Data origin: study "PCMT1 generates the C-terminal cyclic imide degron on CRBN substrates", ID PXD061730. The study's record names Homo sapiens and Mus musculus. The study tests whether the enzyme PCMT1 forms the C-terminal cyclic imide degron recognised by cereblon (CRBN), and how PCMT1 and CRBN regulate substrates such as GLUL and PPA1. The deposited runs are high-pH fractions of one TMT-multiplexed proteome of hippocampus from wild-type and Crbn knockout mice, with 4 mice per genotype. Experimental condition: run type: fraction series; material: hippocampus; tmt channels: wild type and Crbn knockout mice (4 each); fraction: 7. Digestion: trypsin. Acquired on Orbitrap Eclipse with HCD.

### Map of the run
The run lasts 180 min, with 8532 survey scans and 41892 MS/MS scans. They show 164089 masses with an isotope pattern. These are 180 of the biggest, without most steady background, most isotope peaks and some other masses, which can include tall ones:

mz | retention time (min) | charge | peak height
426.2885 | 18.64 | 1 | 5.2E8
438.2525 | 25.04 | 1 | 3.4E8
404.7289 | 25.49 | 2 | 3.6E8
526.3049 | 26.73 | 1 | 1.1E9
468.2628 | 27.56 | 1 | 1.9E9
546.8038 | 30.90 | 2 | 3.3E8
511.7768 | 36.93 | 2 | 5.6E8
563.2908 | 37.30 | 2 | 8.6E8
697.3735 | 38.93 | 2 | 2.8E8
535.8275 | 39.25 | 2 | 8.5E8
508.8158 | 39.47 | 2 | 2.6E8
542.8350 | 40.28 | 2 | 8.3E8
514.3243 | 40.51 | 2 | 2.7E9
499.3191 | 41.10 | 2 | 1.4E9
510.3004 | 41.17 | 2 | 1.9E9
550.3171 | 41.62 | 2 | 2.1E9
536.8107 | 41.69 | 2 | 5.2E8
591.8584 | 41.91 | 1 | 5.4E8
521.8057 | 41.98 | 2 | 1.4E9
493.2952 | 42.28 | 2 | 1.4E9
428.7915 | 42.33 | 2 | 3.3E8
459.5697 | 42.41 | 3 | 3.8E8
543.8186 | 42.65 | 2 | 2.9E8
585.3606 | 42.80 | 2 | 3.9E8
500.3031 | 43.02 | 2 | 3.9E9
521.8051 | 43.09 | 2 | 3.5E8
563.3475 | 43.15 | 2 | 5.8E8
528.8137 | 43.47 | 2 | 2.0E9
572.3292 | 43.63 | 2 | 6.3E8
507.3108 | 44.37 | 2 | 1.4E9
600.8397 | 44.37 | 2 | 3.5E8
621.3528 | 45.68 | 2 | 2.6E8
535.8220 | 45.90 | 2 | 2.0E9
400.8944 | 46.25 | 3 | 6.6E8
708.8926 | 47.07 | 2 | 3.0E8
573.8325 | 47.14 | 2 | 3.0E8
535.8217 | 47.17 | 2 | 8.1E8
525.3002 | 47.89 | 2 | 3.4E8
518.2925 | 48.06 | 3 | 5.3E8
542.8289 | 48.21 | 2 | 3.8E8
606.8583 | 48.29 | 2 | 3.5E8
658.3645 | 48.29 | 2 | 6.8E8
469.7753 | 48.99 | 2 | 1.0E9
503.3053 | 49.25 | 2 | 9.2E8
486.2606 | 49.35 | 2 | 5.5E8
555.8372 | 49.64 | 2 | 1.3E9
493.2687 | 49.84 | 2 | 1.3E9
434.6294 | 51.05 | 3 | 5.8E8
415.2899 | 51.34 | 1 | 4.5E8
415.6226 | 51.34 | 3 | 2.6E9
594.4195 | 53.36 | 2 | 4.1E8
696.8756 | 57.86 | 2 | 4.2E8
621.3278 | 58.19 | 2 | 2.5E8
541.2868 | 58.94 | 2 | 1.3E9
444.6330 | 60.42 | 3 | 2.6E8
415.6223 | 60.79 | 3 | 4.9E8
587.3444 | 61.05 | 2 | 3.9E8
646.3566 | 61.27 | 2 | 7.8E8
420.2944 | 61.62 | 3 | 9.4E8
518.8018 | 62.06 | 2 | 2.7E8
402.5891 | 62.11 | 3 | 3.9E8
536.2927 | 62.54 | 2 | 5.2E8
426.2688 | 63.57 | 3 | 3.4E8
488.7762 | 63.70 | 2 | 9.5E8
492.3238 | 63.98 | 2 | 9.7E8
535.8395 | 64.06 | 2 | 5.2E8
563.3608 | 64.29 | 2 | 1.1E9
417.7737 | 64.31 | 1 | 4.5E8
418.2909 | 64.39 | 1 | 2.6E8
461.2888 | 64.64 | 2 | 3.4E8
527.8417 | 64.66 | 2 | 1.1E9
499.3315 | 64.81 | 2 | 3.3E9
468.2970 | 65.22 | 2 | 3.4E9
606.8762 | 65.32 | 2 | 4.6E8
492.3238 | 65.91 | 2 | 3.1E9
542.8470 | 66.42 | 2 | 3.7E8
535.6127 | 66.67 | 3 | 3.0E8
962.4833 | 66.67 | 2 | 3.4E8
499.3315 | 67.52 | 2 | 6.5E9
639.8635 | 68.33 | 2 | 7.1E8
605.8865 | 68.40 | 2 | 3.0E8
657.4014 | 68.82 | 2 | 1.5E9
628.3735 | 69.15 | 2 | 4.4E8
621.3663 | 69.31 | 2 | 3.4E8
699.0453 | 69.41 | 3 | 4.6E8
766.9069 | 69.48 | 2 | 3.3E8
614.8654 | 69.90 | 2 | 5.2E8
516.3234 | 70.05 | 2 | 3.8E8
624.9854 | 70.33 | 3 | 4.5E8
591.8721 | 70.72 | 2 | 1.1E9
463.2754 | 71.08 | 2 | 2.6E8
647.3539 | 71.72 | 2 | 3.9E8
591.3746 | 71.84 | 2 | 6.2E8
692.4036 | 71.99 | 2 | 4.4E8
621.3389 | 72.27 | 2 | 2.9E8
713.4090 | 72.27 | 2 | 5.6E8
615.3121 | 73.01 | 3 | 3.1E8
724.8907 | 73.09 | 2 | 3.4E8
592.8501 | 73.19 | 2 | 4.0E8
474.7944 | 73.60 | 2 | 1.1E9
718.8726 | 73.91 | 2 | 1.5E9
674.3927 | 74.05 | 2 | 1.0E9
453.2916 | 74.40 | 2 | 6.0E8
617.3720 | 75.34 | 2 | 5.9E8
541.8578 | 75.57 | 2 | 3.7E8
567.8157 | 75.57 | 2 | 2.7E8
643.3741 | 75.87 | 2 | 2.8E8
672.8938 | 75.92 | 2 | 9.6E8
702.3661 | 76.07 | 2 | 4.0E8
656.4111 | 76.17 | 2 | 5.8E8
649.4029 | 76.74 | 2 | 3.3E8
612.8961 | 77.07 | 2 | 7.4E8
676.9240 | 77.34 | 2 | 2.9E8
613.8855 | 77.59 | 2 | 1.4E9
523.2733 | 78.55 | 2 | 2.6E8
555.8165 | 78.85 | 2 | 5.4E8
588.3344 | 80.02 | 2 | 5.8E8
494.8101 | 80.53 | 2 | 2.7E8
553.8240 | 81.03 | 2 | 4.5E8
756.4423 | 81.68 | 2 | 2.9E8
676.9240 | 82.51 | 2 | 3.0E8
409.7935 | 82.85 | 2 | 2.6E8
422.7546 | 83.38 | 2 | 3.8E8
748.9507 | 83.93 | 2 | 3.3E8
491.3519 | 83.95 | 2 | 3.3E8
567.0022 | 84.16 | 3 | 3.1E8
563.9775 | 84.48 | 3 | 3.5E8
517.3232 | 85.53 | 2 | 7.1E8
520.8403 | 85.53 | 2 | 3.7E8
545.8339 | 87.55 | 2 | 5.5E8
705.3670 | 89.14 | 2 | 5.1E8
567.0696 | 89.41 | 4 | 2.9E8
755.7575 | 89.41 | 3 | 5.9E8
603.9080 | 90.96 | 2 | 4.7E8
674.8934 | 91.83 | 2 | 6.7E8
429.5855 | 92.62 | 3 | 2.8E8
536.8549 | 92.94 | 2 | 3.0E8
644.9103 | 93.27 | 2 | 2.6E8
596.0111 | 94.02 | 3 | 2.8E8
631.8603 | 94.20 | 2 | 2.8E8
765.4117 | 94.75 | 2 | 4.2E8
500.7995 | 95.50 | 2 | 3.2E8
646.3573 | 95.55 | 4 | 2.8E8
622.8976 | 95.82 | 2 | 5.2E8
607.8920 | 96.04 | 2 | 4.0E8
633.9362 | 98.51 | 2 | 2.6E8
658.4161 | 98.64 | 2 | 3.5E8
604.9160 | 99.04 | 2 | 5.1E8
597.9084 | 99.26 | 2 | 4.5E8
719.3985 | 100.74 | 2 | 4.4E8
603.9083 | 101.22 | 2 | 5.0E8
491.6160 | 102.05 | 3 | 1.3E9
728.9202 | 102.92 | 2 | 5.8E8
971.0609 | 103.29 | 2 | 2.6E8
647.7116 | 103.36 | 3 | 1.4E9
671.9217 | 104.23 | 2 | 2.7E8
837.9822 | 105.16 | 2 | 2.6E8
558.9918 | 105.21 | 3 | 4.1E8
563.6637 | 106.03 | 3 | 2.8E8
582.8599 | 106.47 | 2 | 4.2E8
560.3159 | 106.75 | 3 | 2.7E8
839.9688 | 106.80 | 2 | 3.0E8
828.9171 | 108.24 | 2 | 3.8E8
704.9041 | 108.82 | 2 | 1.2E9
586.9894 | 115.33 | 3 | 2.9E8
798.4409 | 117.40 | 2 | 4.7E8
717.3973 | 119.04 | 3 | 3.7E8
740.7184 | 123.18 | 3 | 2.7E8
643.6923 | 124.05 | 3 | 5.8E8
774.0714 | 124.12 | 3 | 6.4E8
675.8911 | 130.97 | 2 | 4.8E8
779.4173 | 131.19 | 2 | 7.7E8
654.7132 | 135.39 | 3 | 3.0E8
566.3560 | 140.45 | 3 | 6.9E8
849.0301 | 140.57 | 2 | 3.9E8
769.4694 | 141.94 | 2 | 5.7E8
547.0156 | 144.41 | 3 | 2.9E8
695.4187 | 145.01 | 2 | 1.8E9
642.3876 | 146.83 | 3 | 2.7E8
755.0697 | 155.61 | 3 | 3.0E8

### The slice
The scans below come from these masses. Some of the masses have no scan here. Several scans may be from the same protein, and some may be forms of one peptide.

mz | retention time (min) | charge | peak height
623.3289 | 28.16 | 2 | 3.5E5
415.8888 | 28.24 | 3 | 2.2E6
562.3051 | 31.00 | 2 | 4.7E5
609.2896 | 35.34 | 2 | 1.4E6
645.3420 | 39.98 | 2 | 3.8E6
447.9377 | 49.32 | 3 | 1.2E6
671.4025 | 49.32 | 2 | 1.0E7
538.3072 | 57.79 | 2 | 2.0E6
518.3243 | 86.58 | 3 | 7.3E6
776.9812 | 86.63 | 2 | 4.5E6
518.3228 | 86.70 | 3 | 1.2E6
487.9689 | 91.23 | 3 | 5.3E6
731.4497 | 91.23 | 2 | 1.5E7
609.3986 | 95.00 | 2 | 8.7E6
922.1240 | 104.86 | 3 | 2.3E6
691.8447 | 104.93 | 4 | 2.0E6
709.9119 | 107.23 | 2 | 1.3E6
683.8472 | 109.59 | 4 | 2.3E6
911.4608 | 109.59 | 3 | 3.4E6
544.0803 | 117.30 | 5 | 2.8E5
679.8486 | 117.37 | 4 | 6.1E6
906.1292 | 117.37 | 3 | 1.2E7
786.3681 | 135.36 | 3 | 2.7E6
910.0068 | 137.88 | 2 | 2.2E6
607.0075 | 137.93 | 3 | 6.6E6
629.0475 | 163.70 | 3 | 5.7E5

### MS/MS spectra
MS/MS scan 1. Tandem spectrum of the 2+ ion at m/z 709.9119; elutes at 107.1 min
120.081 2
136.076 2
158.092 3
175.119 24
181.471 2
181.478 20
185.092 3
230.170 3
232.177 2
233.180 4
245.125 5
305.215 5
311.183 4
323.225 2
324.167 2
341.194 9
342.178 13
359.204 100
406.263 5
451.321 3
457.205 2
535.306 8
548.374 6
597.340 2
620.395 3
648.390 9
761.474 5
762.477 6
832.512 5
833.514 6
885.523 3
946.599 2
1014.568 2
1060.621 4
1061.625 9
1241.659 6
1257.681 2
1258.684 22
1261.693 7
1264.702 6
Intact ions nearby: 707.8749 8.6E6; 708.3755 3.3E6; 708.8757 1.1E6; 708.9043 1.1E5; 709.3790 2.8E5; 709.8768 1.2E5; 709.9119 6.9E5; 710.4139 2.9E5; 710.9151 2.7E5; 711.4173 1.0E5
Ranking:
#1 [TMTpro]-TELLALDPSR, probability 99%
Source protein: Alkaline phosphatase, tissue-nonspecific isozyme (Alpl, P09242)
Ion assignments:
120.081 2 n/a
136.076 2 n/a
158.092 3 y1-NH3
175.119 24 y1
181.471 2 n/a
181.478 20 n/a
185.092 3 internal PS
230.170 3 n/a
232.177 2 n/a
233.180 4 n/a
245.125 5 y2-NH3
305.215 5 tag ion
311.183 4 n/a
323.225 2 n/a
324.167 2 n/a
341.194 9 y3-H2O
342.178 13 y3-NH3
359.204 100 y3
406.263 5 b1
451.321 3 n/a
457.205 2 y4-NH3
535.306 8 b2
548.374 6 n/a
597.340 2 n/a
620.395 3 a3
648.390 9 b3
761.474 5 b4
762.477 6 n/a
832.512 5 b5
833.514 6 n/a
885.523 3 n/a
946.599 2 n/a
1014.568 2 n/a
1060.621 4 b7
1061.625 9 n/a
1241.659 6 n/a
1257.681 2 n/a
1258.684 22 n/a
1261.693 7 n/a
1264.702 6 n/a

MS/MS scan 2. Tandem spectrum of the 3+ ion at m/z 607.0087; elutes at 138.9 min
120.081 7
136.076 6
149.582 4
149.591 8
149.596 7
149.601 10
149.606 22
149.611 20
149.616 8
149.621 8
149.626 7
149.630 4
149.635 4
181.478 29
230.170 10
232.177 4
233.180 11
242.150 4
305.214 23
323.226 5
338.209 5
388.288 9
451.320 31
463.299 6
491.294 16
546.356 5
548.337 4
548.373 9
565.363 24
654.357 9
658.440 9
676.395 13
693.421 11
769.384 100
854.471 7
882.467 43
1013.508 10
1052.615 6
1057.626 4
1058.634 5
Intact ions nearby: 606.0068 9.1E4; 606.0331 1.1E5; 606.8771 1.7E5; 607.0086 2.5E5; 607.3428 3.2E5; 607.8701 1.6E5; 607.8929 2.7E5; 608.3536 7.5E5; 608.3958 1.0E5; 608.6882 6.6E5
Ranking:
#1 [TMTpro]-WYDLMIQNK[TMTpro], probability 90%
Source protein: Succinate-semialdehyde dehydrogenase, mitochondrial (Aldh5a1, Q8BWF0)
Ion assignments:
120.081 7 n/a
136.076 6 immonium Y
149.582 4 n/a
149.591 8 n/a
149.596 7 n/a
149.601 10 n/a
149.606 22 n/a
149.611 20 n/a
149.616 8 n/a
149.621 8 n/a
149.626 7 n/a
149.630 4 n/a
149.635 4 n/a
181.478 29 n/a
230.170 10 n/a
232.177 4 n/a
233.180 11 n/a
242.150 4 internal IQ
305.214 23 tag ion
323.226 5 n/a
338.209 5 n/a
388.288 9 n/a
451.320 31 y1
463.299 6 a1
491.294 16 b1
546.356 5 n/a
548.337 4 y2-NH3
548.373 9 n/a
565.363 24 y2
654.357 9 b2
658.440 9 n/a
676.395 13 y3-NH3
693.421 11 y3
769.384 100 b3
854.471 7 a4
882.467 43 b4
1013.508 10 b5
1052.615 6 n/a
1057.626 4 n/a
1058.634 5 n/a

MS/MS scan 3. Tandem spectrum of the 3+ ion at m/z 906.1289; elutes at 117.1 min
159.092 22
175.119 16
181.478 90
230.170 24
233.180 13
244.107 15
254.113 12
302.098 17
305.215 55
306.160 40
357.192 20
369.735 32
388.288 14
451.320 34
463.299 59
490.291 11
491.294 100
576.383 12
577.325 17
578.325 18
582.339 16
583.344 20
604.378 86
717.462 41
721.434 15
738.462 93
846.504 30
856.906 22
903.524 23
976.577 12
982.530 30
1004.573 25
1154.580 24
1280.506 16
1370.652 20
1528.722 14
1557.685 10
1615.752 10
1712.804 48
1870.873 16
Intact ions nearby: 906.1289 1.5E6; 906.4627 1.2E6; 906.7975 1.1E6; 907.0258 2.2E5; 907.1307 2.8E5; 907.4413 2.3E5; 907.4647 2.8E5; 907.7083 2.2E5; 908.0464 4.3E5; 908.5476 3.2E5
Ranking:
#1 [TMTpro]-WLLEGTPSSASEGDEDMRK[TMTpro], probability 99%
Source protein: Paralemmin-1 (Palm, Q9Z0P4)
Ion assignments:
159.092 22 immonium W
175.119 16 n/a
181.478 90 n/a
230.170 24 n/a
233.180 13 n/a
244.107 15 n/a
254.113 12 n/a
302.098 17 internal EGD
305.215 55 tag ion
306.160 40 n/a
357.192 20 n/a
369.735 32 y3^2
388.288 14 n/a
451.320 34 y1
463.299 59 a1
490.291 11 n/a
491.294 100 b1
576.383 12 a2
577.325 17 n/a
578.325 18 n/a
582.339 16 n/a
583.344 20 n/a
604.378 86 b2
717.462 41 b3
721.434 15 y3-NH3
738.462 93 y3
846.504 30 b4
856.906 22 y13^2
903.524 23 b5
976.577 12 a6
982.530 30 y5
1004.573 25 b6
1154.580 24 y7
1280.506 16 n/a
1370.652 20 y9
1528.722 14 y11
1557.685 10 n/a
1615.752 10 y12
1712.804 48 y13
1870.873 16 y15

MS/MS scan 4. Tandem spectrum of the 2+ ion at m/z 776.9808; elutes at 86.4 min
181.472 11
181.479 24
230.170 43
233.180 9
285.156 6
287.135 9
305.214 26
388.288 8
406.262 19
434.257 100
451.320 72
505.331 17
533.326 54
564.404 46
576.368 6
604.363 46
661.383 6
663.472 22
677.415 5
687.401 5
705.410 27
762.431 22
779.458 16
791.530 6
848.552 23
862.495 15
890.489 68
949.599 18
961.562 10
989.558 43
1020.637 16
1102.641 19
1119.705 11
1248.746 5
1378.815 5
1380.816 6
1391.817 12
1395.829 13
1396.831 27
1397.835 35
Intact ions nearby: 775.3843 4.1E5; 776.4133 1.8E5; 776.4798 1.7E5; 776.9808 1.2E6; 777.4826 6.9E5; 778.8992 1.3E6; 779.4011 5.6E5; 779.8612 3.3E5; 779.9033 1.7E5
Ranking:
#1 [TMTpro]-EVATGQVLK[TMTpro], probability 99%
Source protein: Astrotactin-1 (Astn1, Q61137)
Ion assignments:
181.472 11 n/a
181.479 24 n/a
230.170 43 n/a
233.180 9 n/a
285.156 6 internal GQV
287.135 9 internal TGQ
305.214 26 tag ion
388.288 8 n/a
406.262 19 a1
434.257 100 b1
451.320 72 y1
505.331 17 a2
533.326 54 b2
564.404 46 y2
576.368 6 a3
604.363 46 b3
661.383 6 n/a
663.472 22 y3
677.415 5 a4
687.401 5 b4-H2O
705.410 27 b4
762.431 22 b5
779.458 16 n/a
791.530 6 y4
848.552 23 y5
862.495 15 a6
890.489 68 b6
949.599 18 y6
961.562 10 a7
989.558 43 b7
1020.637 16 y7
1102.641 19 b8
1119.705 11 y8
1248.746 5 n/a
1378.815 5 n/a
1380.816 6 n/a
1391.817 12 n/a
1395.829 13 n/a
1396.831 27 n/a
1397.835 35 n/a

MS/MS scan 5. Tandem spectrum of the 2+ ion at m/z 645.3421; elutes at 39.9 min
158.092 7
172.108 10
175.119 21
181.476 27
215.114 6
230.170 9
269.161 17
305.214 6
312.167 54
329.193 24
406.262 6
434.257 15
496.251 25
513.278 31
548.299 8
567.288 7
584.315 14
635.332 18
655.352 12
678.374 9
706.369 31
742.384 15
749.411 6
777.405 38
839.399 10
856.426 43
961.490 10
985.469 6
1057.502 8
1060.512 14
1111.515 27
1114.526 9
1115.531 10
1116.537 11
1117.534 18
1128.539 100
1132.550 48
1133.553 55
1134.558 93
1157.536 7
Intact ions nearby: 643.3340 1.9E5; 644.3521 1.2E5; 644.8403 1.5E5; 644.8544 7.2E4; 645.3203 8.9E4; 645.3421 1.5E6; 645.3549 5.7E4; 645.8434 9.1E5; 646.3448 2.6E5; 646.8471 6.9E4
Ranking:
#1 [TMTpro]-ENSAAPSPGR, probability 99%
Source protein: Paralemmin-1 (Palm, Q9Z0P4)
Ion assignments:
158.092 7 y1-NH3
172.108 10 n/a
175.119 21 y1
181.476 27 n/a
215.114 6 y2-NH3
230.170 9 n/a
269.161 17 n/a
305.214 6 tag ion
312.167 54 y3-NH3
329.193 24 y3
406.262 6 a1
434.257 15 b1
496.251 25 y5-NH3
513.278 31 y5
548.299 8 b2
567.288 7 y6-NH3
584.315 14 y6
635.332 18 b3
655.352 12 y7
678.374 9 a4
706.369 31 b4
742.384 15 y8
749.411 6 a5
777.405 38 b5
839.399 10 y9-NH3
856.426 43 y9
961.490 10 b7
985.469 6 n/a
1057.502 8 n/a
1060.512 14 n/a
1111.515 27 n/a
1114.526 9 n/a
1115.531 10 n/a
1116.537 11 n/a
1117.534 18 n/a
1128.539 100 n/a
1132.550 48 n/a
1133.553 55 n/a
1134.558 93 n/a
1157.536 7 n/a

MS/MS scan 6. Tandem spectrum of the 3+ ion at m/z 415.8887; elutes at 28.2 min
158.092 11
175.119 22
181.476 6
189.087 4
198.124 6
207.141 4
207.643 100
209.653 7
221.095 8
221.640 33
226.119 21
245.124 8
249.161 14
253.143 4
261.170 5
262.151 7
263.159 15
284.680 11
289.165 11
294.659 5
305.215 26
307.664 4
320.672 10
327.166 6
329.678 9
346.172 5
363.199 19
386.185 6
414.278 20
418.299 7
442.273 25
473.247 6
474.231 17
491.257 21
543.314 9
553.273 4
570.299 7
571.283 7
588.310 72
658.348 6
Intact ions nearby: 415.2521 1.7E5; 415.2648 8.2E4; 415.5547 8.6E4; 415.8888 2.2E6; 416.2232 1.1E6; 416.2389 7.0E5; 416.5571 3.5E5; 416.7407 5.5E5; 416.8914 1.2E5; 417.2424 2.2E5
Ranking:
#1 [TMTpro]-HTDPQTSR, probability 99%
Source protein: Ras GTPase-activating protein 3 (Rasa3, Q60790)
Ion assignments:
158.092 11 y1-NH3
175.119 22 y1
181.476 6 n/a
189.087 4 internal TS
198.124 6 internal PQ-CO
207.141 4 n/a
207.643 100 n/a
209.653 7 n/a
221.095 8 n/a
221.640 33 b1^2
226.119 21 internal PQ
245.124 8 y2-NH3
249.161 14 n/a
253.143 4 n/a
261.170 5 n/a
262.151 7 y2
263.159 15 b2-H2O^2
284.680 11 n/a
289.165 11 n/a
294.659 5 y5^2
305.215 26 tag ion
307.664 4 n/a
320.672 10 b3-H2O^2
327.166 6 internal PQT
329.678 9 b3^2
346.172 5 y3-NH3
363.199 19 y3
386.185 6 n/a
414.278 20 a1
418.299 7 n/a
442.273 25 b1
473.247 6 y4-H2O
474.231 17 y4-NH3
491.257 21 y4
543.314 9 n/a
553.273 4 n/a
570.299 7 y5-H2O
571.283 7 y5-NH3
588.310 72 y5
658.348 6 b3

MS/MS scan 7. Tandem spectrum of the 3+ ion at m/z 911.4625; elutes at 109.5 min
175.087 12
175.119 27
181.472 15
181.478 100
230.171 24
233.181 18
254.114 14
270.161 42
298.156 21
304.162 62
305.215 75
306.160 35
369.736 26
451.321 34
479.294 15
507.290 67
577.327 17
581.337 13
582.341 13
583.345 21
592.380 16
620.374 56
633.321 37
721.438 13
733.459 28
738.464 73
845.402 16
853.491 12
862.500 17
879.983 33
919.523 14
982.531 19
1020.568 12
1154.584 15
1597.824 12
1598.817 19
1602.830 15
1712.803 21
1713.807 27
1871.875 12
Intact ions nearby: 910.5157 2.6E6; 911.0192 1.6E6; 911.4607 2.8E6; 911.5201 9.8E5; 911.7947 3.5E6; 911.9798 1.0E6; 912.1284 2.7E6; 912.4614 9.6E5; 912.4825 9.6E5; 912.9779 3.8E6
Relative to scan 3, the neutral mass is about 16.00 Da heavier. The peaks in common include that scan's y1, y3, y3^2, y5, y7 and y13. Shifted by that mass: that scan's b1 to 507.290, b2 to 620.374, b3 to 733.459, b4 to 862.500, b5 to 919.523.
Ranking:
#1 [TMTpro]-W[Oxidation]LLEGTPSSASEGDEDMRK[TMTpro], probability 90%
Source protein: Paralemmin-1 (Palm, Q9Z0P4)
Ion assignments:
175.087 12 n/a
175.119 27 n/a
181.472 15 n/a
181.478 100 n/a
230.171 24 n/a
233.181 18 n/a
254.114 14 n/a
270.161 42 n/a
298.156 21 n/a
304.162 62 n/a
305.215 75 tag ion
306.160 35 n/a
369.736 26 y3^2
451.321 34 y1
479.294 15 a1
507.290 67 b1
577.327 17 n/a
581.337 13 n/a
582.341 13 n/a
583.345 21 n/a
592.380 16 a2
620.374 56 b2
633.321 37 n/a
721.438 13 y3-NH3
733.459 28 b3
738.464 73 y3
845.402 16 n/a
853.491 12 y4
862.500 17 b4
879.983 33 n/a
919.523 14 b5
982.531 19 y5
1020.568 12 b6
1154.584 15 y7
1597.824 12 n/a
1598.817 19 n/a
1602.830 15 n/a
1712.803 21 y13
1713.807 27 y13+i
1871.875 12 n/a

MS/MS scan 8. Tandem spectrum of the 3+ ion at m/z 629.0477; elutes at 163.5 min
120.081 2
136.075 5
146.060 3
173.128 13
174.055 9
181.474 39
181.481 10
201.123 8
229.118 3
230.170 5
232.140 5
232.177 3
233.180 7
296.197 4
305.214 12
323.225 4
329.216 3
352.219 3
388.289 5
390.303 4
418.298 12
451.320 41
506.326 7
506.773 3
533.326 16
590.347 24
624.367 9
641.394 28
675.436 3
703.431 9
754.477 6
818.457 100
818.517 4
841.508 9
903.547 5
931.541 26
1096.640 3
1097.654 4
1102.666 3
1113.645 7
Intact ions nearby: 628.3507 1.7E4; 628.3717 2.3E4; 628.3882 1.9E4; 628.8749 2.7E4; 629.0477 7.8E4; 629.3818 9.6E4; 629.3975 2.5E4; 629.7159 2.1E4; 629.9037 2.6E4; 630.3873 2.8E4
Ranking:
#1 [TMTpro]-LDGLDLISIW[Trp->Kynurenin]K[TMTpro], probability 90%
Source protein: Alkaline phosphatase, tissue-nonspecific isozyme (Alpl, P09242)
Ion assignments:
120.081 2 n/a
136.075 5 n/a
146.060 3 n/a
173.128 13 internal IS-CO
174.055 9 n/a
181.474 39 n/a
181.481 10 n/a
201.123 8 internal IS
229.118 3 internal LD
230.170 5 n/a
232.140 5 n/a
232.177 3 n/a
233.180 7 n/a
296.197 4 n/a
305.214 12 tag ion
323.225 4 n/a
329.216 3 n/a
352.219 3 n/a
388.289 5 n/a
390.303 4 a1
418.298 12 b1
451.320 41 y1
506.326 7 n/a
506.773 3 n/a
533.326 16 b2
590.347 24 b3
624.367 9 y2-NH3
641.394 28 y2
675.436 3 a4
703.431 9 b4
754.477 6 y3
818.457 100 b5
818.517 4 n/a
841.508 9 y4
903.547 5 a6
931.541 26 b6
1096.640 3 n/a
1097.654 4 n/a
1102.666 3 n/a
1113.645 7 b8-H2O

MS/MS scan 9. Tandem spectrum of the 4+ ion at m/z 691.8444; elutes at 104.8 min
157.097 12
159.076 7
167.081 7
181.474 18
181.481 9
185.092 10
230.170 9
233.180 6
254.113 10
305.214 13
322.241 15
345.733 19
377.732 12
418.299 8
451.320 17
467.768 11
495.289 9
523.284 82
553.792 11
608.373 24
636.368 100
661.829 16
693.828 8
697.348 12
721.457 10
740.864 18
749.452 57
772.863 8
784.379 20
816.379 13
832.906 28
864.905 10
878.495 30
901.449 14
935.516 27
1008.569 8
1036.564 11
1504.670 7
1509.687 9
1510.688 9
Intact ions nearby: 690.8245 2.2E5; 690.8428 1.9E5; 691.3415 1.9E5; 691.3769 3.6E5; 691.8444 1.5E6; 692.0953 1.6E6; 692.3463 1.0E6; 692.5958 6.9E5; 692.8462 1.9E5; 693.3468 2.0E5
Ranking:
#1 [TMTpro]-W[Dioxidation]LLEGTPSSASEGDEDM[Oxidation]RK[TMTpro], probability 90%
Source protein: Paralemmin-1 (Palm, Q9Z0P4)
Ion assignments:
157.097 12 internal PS-CO
159.076 7 internal GT
167.081 7 internal PS-H2O
181.474 18 n/a
181.481 9 n/a
185.092 10 internal PS
230.170 9 n/a
233.180 6 n/a
254.113 10 n/a
305.214 13 tag ion
322.241 15 n/a
345.733 19 y3-CH4SO^2
377.732 12 y3^2
418.299 8 n/a
451.320 17 y1
467.768 11 n/a
495.289 9 a1
523.284 82 b1
553.792 11 n/a
608.373 24 a2
636.368 100 b2
661.829 16 y9-CH4SO^2
693.828 8 y9^2
697.348 12 n/a
721.457 10 a3
740.864 18 y11-CH4SO^2
749.452 57 b3
772.863 8 y11^2
784.379 20 y12-CH4SO^2
816.379 13 y12^2
832.906 28 y13-CH4SO^2
864.905 10 y13^2
878.495 30 b4
901.449 14 n/a
935.516 27 b5
1008.569 8 a6
1036.564 11 b6
1504.670 7 n/a
1509.687 9 n/a
1510.688 9 n/a

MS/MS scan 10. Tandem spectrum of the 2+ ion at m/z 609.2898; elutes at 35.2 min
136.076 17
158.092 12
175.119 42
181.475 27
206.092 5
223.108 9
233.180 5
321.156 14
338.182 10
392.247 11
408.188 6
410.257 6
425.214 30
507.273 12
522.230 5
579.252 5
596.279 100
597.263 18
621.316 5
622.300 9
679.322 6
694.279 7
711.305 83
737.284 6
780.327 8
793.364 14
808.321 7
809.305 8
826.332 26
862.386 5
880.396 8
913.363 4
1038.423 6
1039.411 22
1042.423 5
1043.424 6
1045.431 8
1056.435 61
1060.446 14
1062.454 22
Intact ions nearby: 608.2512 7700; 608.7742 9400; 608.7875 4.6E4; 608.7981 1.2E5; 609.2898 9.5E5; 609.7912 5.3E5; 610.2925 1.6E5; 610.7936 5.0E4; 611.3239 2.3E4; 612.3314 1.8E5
Ranking:
#1 [TMTpro]-SN[Deamidated]DGNSYR, probability 99%
Source protein: NADH dehydrogenase [ubiquinone] 1 alpha subcomplex subunit 10, mitochondrial (Ndufa10, Q99LC3)
Ion assignments:
136.076 17 immonium Y
158.092 12 y1-NH3
175.119 42 y1
181.475 27 n/a
206.092 5 n/a
223.108 9 n/a
233.180 5 n/a
321.156 14 y2-NH3
338.182 10 y2
392.247 11 b1
408.188 6 y3-NH3
410.257 6 n/a
425.214 30 y3
507.273 12 b2
522.230 5 y4-NH3
579.252 5 y5-NH3
596.279 100 y5
597.263 18 n/a
621.316 5 n/a
622.300 9 b3
679.322 6 b4
694.279 7 y6-NH3
711.305 83 y6
737.284 6 n/a
780.327 8 n/a
793.364 14 b5
808.321 7 y7-H2O
809.305 8 y7-NH3
826.332 26 y7
862.386 5 b6-H2O
880.396 8 b6
913.363 4 n/a
1038.423 6 n/a
1039.411 22 n/a
1042.423 5 n/a
1043.424 6 n/a
1045.431 8 n/a
1056.435 61 n/a
1060.446 14 n/a
1062.454 22 n/a

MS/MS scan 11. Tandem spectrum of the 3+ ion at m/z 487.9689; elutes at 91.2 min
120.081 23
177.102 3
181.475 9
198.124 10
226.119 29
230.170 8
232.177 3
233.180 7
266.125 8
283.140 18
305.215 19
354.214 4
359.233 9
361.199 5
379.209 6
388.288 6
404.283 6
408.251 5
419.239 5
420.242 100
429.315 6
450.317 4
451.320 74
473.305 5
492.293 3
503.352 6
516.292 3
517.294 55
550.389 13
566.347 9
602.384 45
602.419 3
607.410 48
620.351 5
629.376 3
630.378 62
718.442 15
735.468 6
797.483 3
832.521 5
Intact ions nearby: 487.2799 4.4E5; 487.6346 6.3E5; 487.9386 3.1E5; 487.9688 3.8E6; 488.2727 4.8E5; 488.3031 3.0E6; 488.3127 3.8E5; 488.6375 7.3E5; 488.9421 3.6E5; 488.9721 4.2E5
Ranking:
#1 [TMTpro]-DPLPQGVK[TMTpro], probability 99%
Source protein: Paralemmin-1 (Palm, Q9Z0P4)
Ion assignments:
120.081 23 n/a
177.102 3 n/a
181.475 9 n/a
198.124 10 internal PQ-CO
226.119 29 internal PQ
230.170 8 n/a
232.177 3 n/a
233.180 7 n/a
266.125 8 n/a
283.140 18 internal PQG
305.215 19 tag ion
354.214 4 n/a
359.233 9 n/a
361.199 5 n/a
379.209 6 n/a
388.288 6 n/a
404.283 6 n/a
408.251 5 y5-NH3^2
419.239 5 n/a
420.242 100 b1
429.315 6 n/a
450.317 4 n/a
451.320 74 y1
473.305 5 y6^2
492.293 3 n/a
503.352 6 n/a
516.292 3 n/a
517.294 55 b2
550.389 13 y2
566.347 9 n/a
602.384 45 a3
602.419 3 n/a
607.410 48 y3
620.351 5 n/a
629.376 3 n/a
630.378 62 b3
718.442 15 y4-NH3
735.468 6 y4
797.483 3 n/a
832.521 5 y5

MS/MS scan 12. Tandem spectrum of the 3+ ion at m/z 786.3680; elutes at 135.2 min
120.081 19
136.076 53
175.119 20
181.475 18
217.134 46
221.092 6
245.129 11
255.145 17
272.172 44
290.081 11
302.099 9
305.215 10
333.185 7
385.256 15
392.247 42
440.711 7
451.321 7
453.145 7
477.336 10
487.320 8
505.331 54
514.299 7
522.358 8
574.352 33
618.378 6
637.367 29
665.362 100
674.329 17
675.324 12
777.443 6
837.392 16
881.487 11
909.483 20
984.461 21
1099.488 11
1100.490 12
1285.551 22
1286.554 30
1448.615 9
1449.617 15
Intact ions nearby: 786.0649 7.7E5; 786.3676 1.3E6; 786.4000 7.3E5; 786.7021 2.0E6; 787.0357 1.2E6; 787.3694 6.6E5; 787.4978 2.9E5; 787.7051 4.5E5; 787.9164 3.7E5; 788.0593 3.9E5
Ranking:
#1 [TMTpro]-SLC[Carbamidomethyl]PFYGEDFYC[Carbamidomethyl]EIPR, probability 99%
Source protein: Ras GTPase-activating protein 3 (Rasa3, Q60790)
Ion assignments:
120.081 19 immonium F
136.076 53 immonium Y
175.119 20 y1
181.475 18 n/a
217.134 46 internal PF-CO
221.092 6 internal YG
245.129 11 internal PF
255.145 17 y2-NH3
272.172 44 y2
290.081 11 internal C[Carbamidomethyl]E
302.099 9 internal GED
305.215 10 tag ion
333.185 7 n/a
385.256 15 y3
392.247 42 b1
440.711 7 n/a
451.321 7 n/a
453.145 7 internal YC[Carbamidomethyl]E
477.336 10 a2
487.320 8 b2-H2O
505.331 54 b2
514.299 7 y4
522.358 8 n/a
574.352 33 n/a
618.378 6 n/a
637.367 29 a3
665.362 100 b3
674.329 17 y5
675.324 12 n/a
777.443 6 n/a
837.392 16 y6
881.487 11 a5
909.483 20 b5
984.461 21 y7
1099.488 11 y8
1100.490 12 y8+i
1285.551 22 y10
1286.554 30 y10+i
1448.615 9 y11
1449.617 15 y11+i

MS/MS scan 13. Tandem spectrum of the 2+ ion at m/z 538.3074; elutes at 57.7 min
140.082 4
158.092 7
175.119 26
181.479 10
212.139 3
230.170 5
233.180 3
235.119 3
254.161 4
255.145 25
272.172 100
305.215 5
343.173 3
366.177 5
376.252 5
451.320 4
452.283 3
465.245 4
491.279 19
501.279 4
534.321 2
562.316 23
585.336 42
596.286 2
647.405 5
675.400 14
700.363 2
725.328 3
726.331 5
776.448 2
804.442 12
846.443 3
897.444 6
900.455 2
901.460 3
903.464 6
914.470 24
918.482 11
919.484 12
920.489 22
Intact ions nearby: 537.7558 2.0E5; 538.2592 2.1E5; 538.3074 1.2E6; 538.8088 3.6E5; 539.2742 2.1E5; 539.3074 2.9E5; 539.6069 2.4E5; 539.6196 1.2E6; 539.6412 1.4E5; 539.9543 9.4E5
Ranking:
#1 [TMTpro]-ADAIEPR, probability 99%
Source protein: Brain and acute leukemia cytoplasmic protein (Baalc, Q8VHV1) (or a close relative)
Ion assignments:
140.082 4 n/a
158.092 7 y1-NH3
175.119 26 y1
181.479 10 n/a
212.139 3 n/a
230.170 5 n/a
233.180 3 n/a
235.119 3 n/a
254.161 4 y2-H2O
255.145 25 y2-NH3
272.172 100 y2
305.215 5 tag ion
343.173 3 n/a
366.177 5 n/a
376.252 5 b1
451.320 4 n/a
452.283 3 n/a
465.245 4 n/a
491.279 19 b2
501.279 4 n/a
534.321 2 a3
562.316 23 b3
585.336 42 y5
596.286 2 n/a
647.405 5 a4
675.400 14 b4
700.363 2 y6
725.328 3 n/a
726.331 5 n/a
776.448 2 a5
804.442 12 b5
846.443 3 n/a
897.444 6 n/a
900.455 2 n/a
901.460 3 n/a
903.464 6 n/a
914.470 24 n/a
918.482 11 n/a
919.484 12 n/a
920.489 22 n/a

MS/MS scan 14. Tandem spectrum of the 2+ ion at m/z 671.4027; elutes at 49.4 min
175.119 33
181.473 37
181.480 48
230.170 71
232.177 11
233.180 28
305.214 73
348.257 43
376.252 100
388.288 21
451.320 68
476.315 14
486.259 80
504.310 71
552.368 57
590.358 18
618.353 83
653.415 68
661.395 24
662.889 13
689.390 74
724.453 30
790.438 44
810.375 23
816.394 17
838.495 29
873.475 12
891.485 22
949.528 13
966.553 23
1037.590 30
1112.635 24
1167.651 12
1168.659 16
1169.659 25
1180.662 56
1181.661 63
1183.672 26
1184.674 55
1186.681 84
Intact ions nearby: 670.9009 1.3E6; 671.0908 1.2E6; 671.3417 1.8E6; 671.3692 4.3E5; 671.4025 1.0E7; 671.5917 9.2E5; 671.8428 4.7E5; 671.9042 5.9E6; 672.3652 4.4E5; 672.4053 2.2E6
Ranking:
#1 [TMTpro]-AQNATTK[TMTpro], probability 99%
Source protein: Melanoma-associated antigen D1 (Maged1, Q9QYH6)
Ion assignments:
175.119 33 n/a
181.473 37 n/a
181.480 48 n/a
230.170 71 n/a
232.177 11 n/a
233.180 28 n/a
305.214 73 tag ion
348.257 43 a1
376.252 100 b1
388.288 21 n/a
451.320 68 y1
476.315 14 a2
486.259 80 n/a
504.310 71 b2
552.368 57 y2
590.358 18 a3
618.353 83 b3
653.415 68 y3
661.395 24 a4
662.889 13 precursor-NH3^2
689.390 74 b4
724.453 30 y4
790.438 44 b5
810.375 23 n/a
816.394 17 n/a
838.495 29 y5
873.475 12 b6-H2O
891.485 22 b6
949.528 13 y6-NH3
966.553 23 y6
1037.590 30 n/a
1112.635 24 n/a
1167.651 12 n/a
1168.659 16 n/a
1169.659 25 n/a
1180.662 56 n/a
1181.661 63 n/a
1183.672 26 n/a
1184.674 55 n/a
1186.681 84 n/a

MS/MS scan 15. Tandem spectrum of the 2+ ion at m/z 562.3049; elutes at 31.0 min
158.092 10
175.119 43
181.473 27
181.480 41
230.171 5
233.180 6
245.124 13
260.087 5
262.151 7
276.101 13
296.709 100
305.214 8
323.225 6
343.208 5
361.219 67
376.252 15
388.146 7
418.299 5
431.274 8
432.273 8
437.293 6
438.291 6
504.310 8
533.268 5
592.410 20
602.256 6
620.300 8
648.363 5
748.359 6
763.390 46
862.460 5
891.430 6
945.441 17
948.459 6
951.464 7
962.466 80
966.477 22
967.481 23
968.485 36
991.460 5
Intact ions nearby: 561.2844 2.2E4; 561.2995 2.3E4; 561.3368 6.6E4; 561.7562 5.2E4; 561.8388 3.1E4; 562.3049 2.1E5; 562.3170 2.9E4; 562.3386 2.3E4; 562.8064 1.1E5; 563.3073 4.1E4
Ranking:
#1 [TMTpro]-AQSGDVSR, probability 99%
Source protein: Ubiquitin carboxyl-terminal hydrolase 34 (Usp34, Q6ZQ93)
Ion assignments:
158.092 10 y1-NH3
175.119 43 y1
181.473 27 n/a
181.480 41 n/a
230.171 5 n/a
233.180 6 n/a
245.124 13 y2-NH3
260.087 5 internal SGD
262.151 7 y2
276.101 13 n/a
296.709 100 n/a
305.214 8 tag ion
323.225 6 n/a
343.208 5 y3-H2O
361.219 67 y3
376.252 15 b1
388.146 7 internal QSGD
418.299 5 n/a
431.274 8 n/a
432.273 8 n/a
437.293 6 n/a
438.291 6 n/a
504.310 8 b2
533.268 5 y5
592.410 20 n/a
602.256 6 n/a
620.300 8 y6
648.363 5 b4
748.359 6 y7
763.390 46 b5
862.460 5 b6
891.430 6 n/a
945.441 17 n/a
948.459 6 n/a
951.464 7 n/a
962.466 80 n/a
966.477 22 n/a
967.481 23 n/a
968.485 36 n/a
991.460 5 n/a

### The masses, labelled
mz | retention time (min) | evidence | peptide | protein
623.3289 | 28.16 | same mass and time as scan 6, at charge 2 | [TMTpro]-HTDPQTSR | Rasa3
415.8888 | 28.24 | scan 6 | [TMTpro]-HTDPQTSR | Rasa3
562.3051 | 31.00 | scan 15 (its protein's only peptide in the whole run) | [TMTpro]-AQSGDVSR | Usp34 (rests on one peptide)
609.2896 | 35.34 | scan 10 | [TMTpro]-SN[Deamidated]DGNSYR | Ndufa10
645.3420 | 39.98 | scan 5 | [TMTpro]-ENSAAPSPGR | Palm
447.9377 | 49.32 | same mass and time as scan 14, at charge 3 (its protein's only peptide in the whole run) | [TMTpro]-AQNATTK[TMTpro] | Maged1 (rests on one peptide)
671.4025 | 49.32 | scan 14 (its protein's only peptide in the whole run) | [TMTpro]-AQNATTK[TMTpro] | Maged1 (rests on one peptide)
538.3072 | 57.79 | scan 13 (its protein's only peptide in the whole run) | [TMTpro]-ADAIEPR | Baalc (or a close relative) (rests on one peptide)
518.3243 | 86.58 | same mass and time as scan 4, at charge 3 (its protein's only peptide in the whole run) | [TMTpro]-EVATGQVLK[TMTpro] | Astn1 (rests on one peptide)
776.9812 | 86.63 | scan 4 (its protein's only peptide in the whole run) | [TMTpro]-EVATGQVLK[TMTpro] | Astn1 (rests on one peptide)
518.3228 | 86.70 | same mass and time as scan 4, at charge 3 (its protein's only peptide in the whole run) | [TMTpro]-EVATGQVLK[TMTpro] | Astn1 (rests on one peptide)
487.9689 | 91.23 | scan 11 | [TMTpro]-DPLPQGVK[TMTpro] | Palm
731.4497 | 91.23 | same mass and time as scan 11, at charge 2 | [TMTpro]-DPLPQGVK[TMTpro] | Palm
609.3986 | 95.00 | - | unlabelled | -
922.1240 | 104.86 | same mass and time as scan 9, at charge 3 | [TMTpro]-W[Dioxidation]LLEGTPSSASEGDEDM[Oxidation]RK[TMTpro] | Palm
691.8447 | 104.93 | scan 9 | [TMTpro]-W[Dioxidation]LLEGTPSSASEGDEDM[Oxidation]RK[TMTpro] | Palm
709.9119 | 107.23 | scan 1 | [TMTpro]-TELLALDPSR | Alpl
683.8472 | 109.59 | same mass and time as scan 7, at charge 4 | [TMTpro]-W[Oxidation]LLEGTPSSASEGDEDMRK[TMTpro] | Palm
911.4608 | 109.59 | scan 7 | [TMTpro]-W[Oxidation]LLEGTPSSASEGDEDMRK[TMTpro] | Palm
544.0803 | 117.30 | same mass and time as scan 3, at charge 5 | [TMTpro]-WLLEGTPSSASEGDEDMRK[TMTpro] | Palm
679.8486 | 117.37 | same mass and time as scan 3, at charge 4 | [TMTpro]-WLLEGTPSSASEGDEDMRK[TMTpro] | Palm
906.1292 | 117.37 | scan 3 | [TMTpro]-WLLEGTPSSASEGDEDMRK[TMTpro] | Palm
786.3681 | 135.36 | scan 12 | [TMTpro]-SLC[Carbamidomethyl]PFYGEDFYC[Carbamidomethyl]EIPR | Rasa3
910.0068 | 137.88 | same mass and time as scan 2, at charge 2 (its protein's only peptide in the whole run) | [TMTpro]-WYDLMIQNK[TMTpro] | Aldh5a1 (rests on one peptide)
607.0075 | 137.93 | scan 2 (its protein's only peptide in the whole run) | [TMTpro]-WYDLMIQNK[TMTpro] | Aldh5a1 (rests on one peptide)
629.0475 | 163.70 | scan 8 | [TMTpro]-LDGLDLISIW[Trp->Kynurenin]K[TMTpro] | Alpl

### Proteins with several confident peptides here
- Scans 1 and 8: 2 peptides of Alkaline phosphatase, tissue-nonspecific isozyme (Alpl, P09242). These scans cover residues 247-257 and 273-282 of its 524 residues.
- Scans 3, 5, 7, 9 and 11: 3 peptides of Paralemmin-1 (Palm, Q9Z0P4). These scans cover residues 54-72, 110-119 and 196-203 of its 383 residues.
- Scans 6 and 12: 2 peptides of Ras GTPase-activating protein 3 (Rasa3, Q60790). These scans cover residues 56-71 and 503-510 of its 834 residues.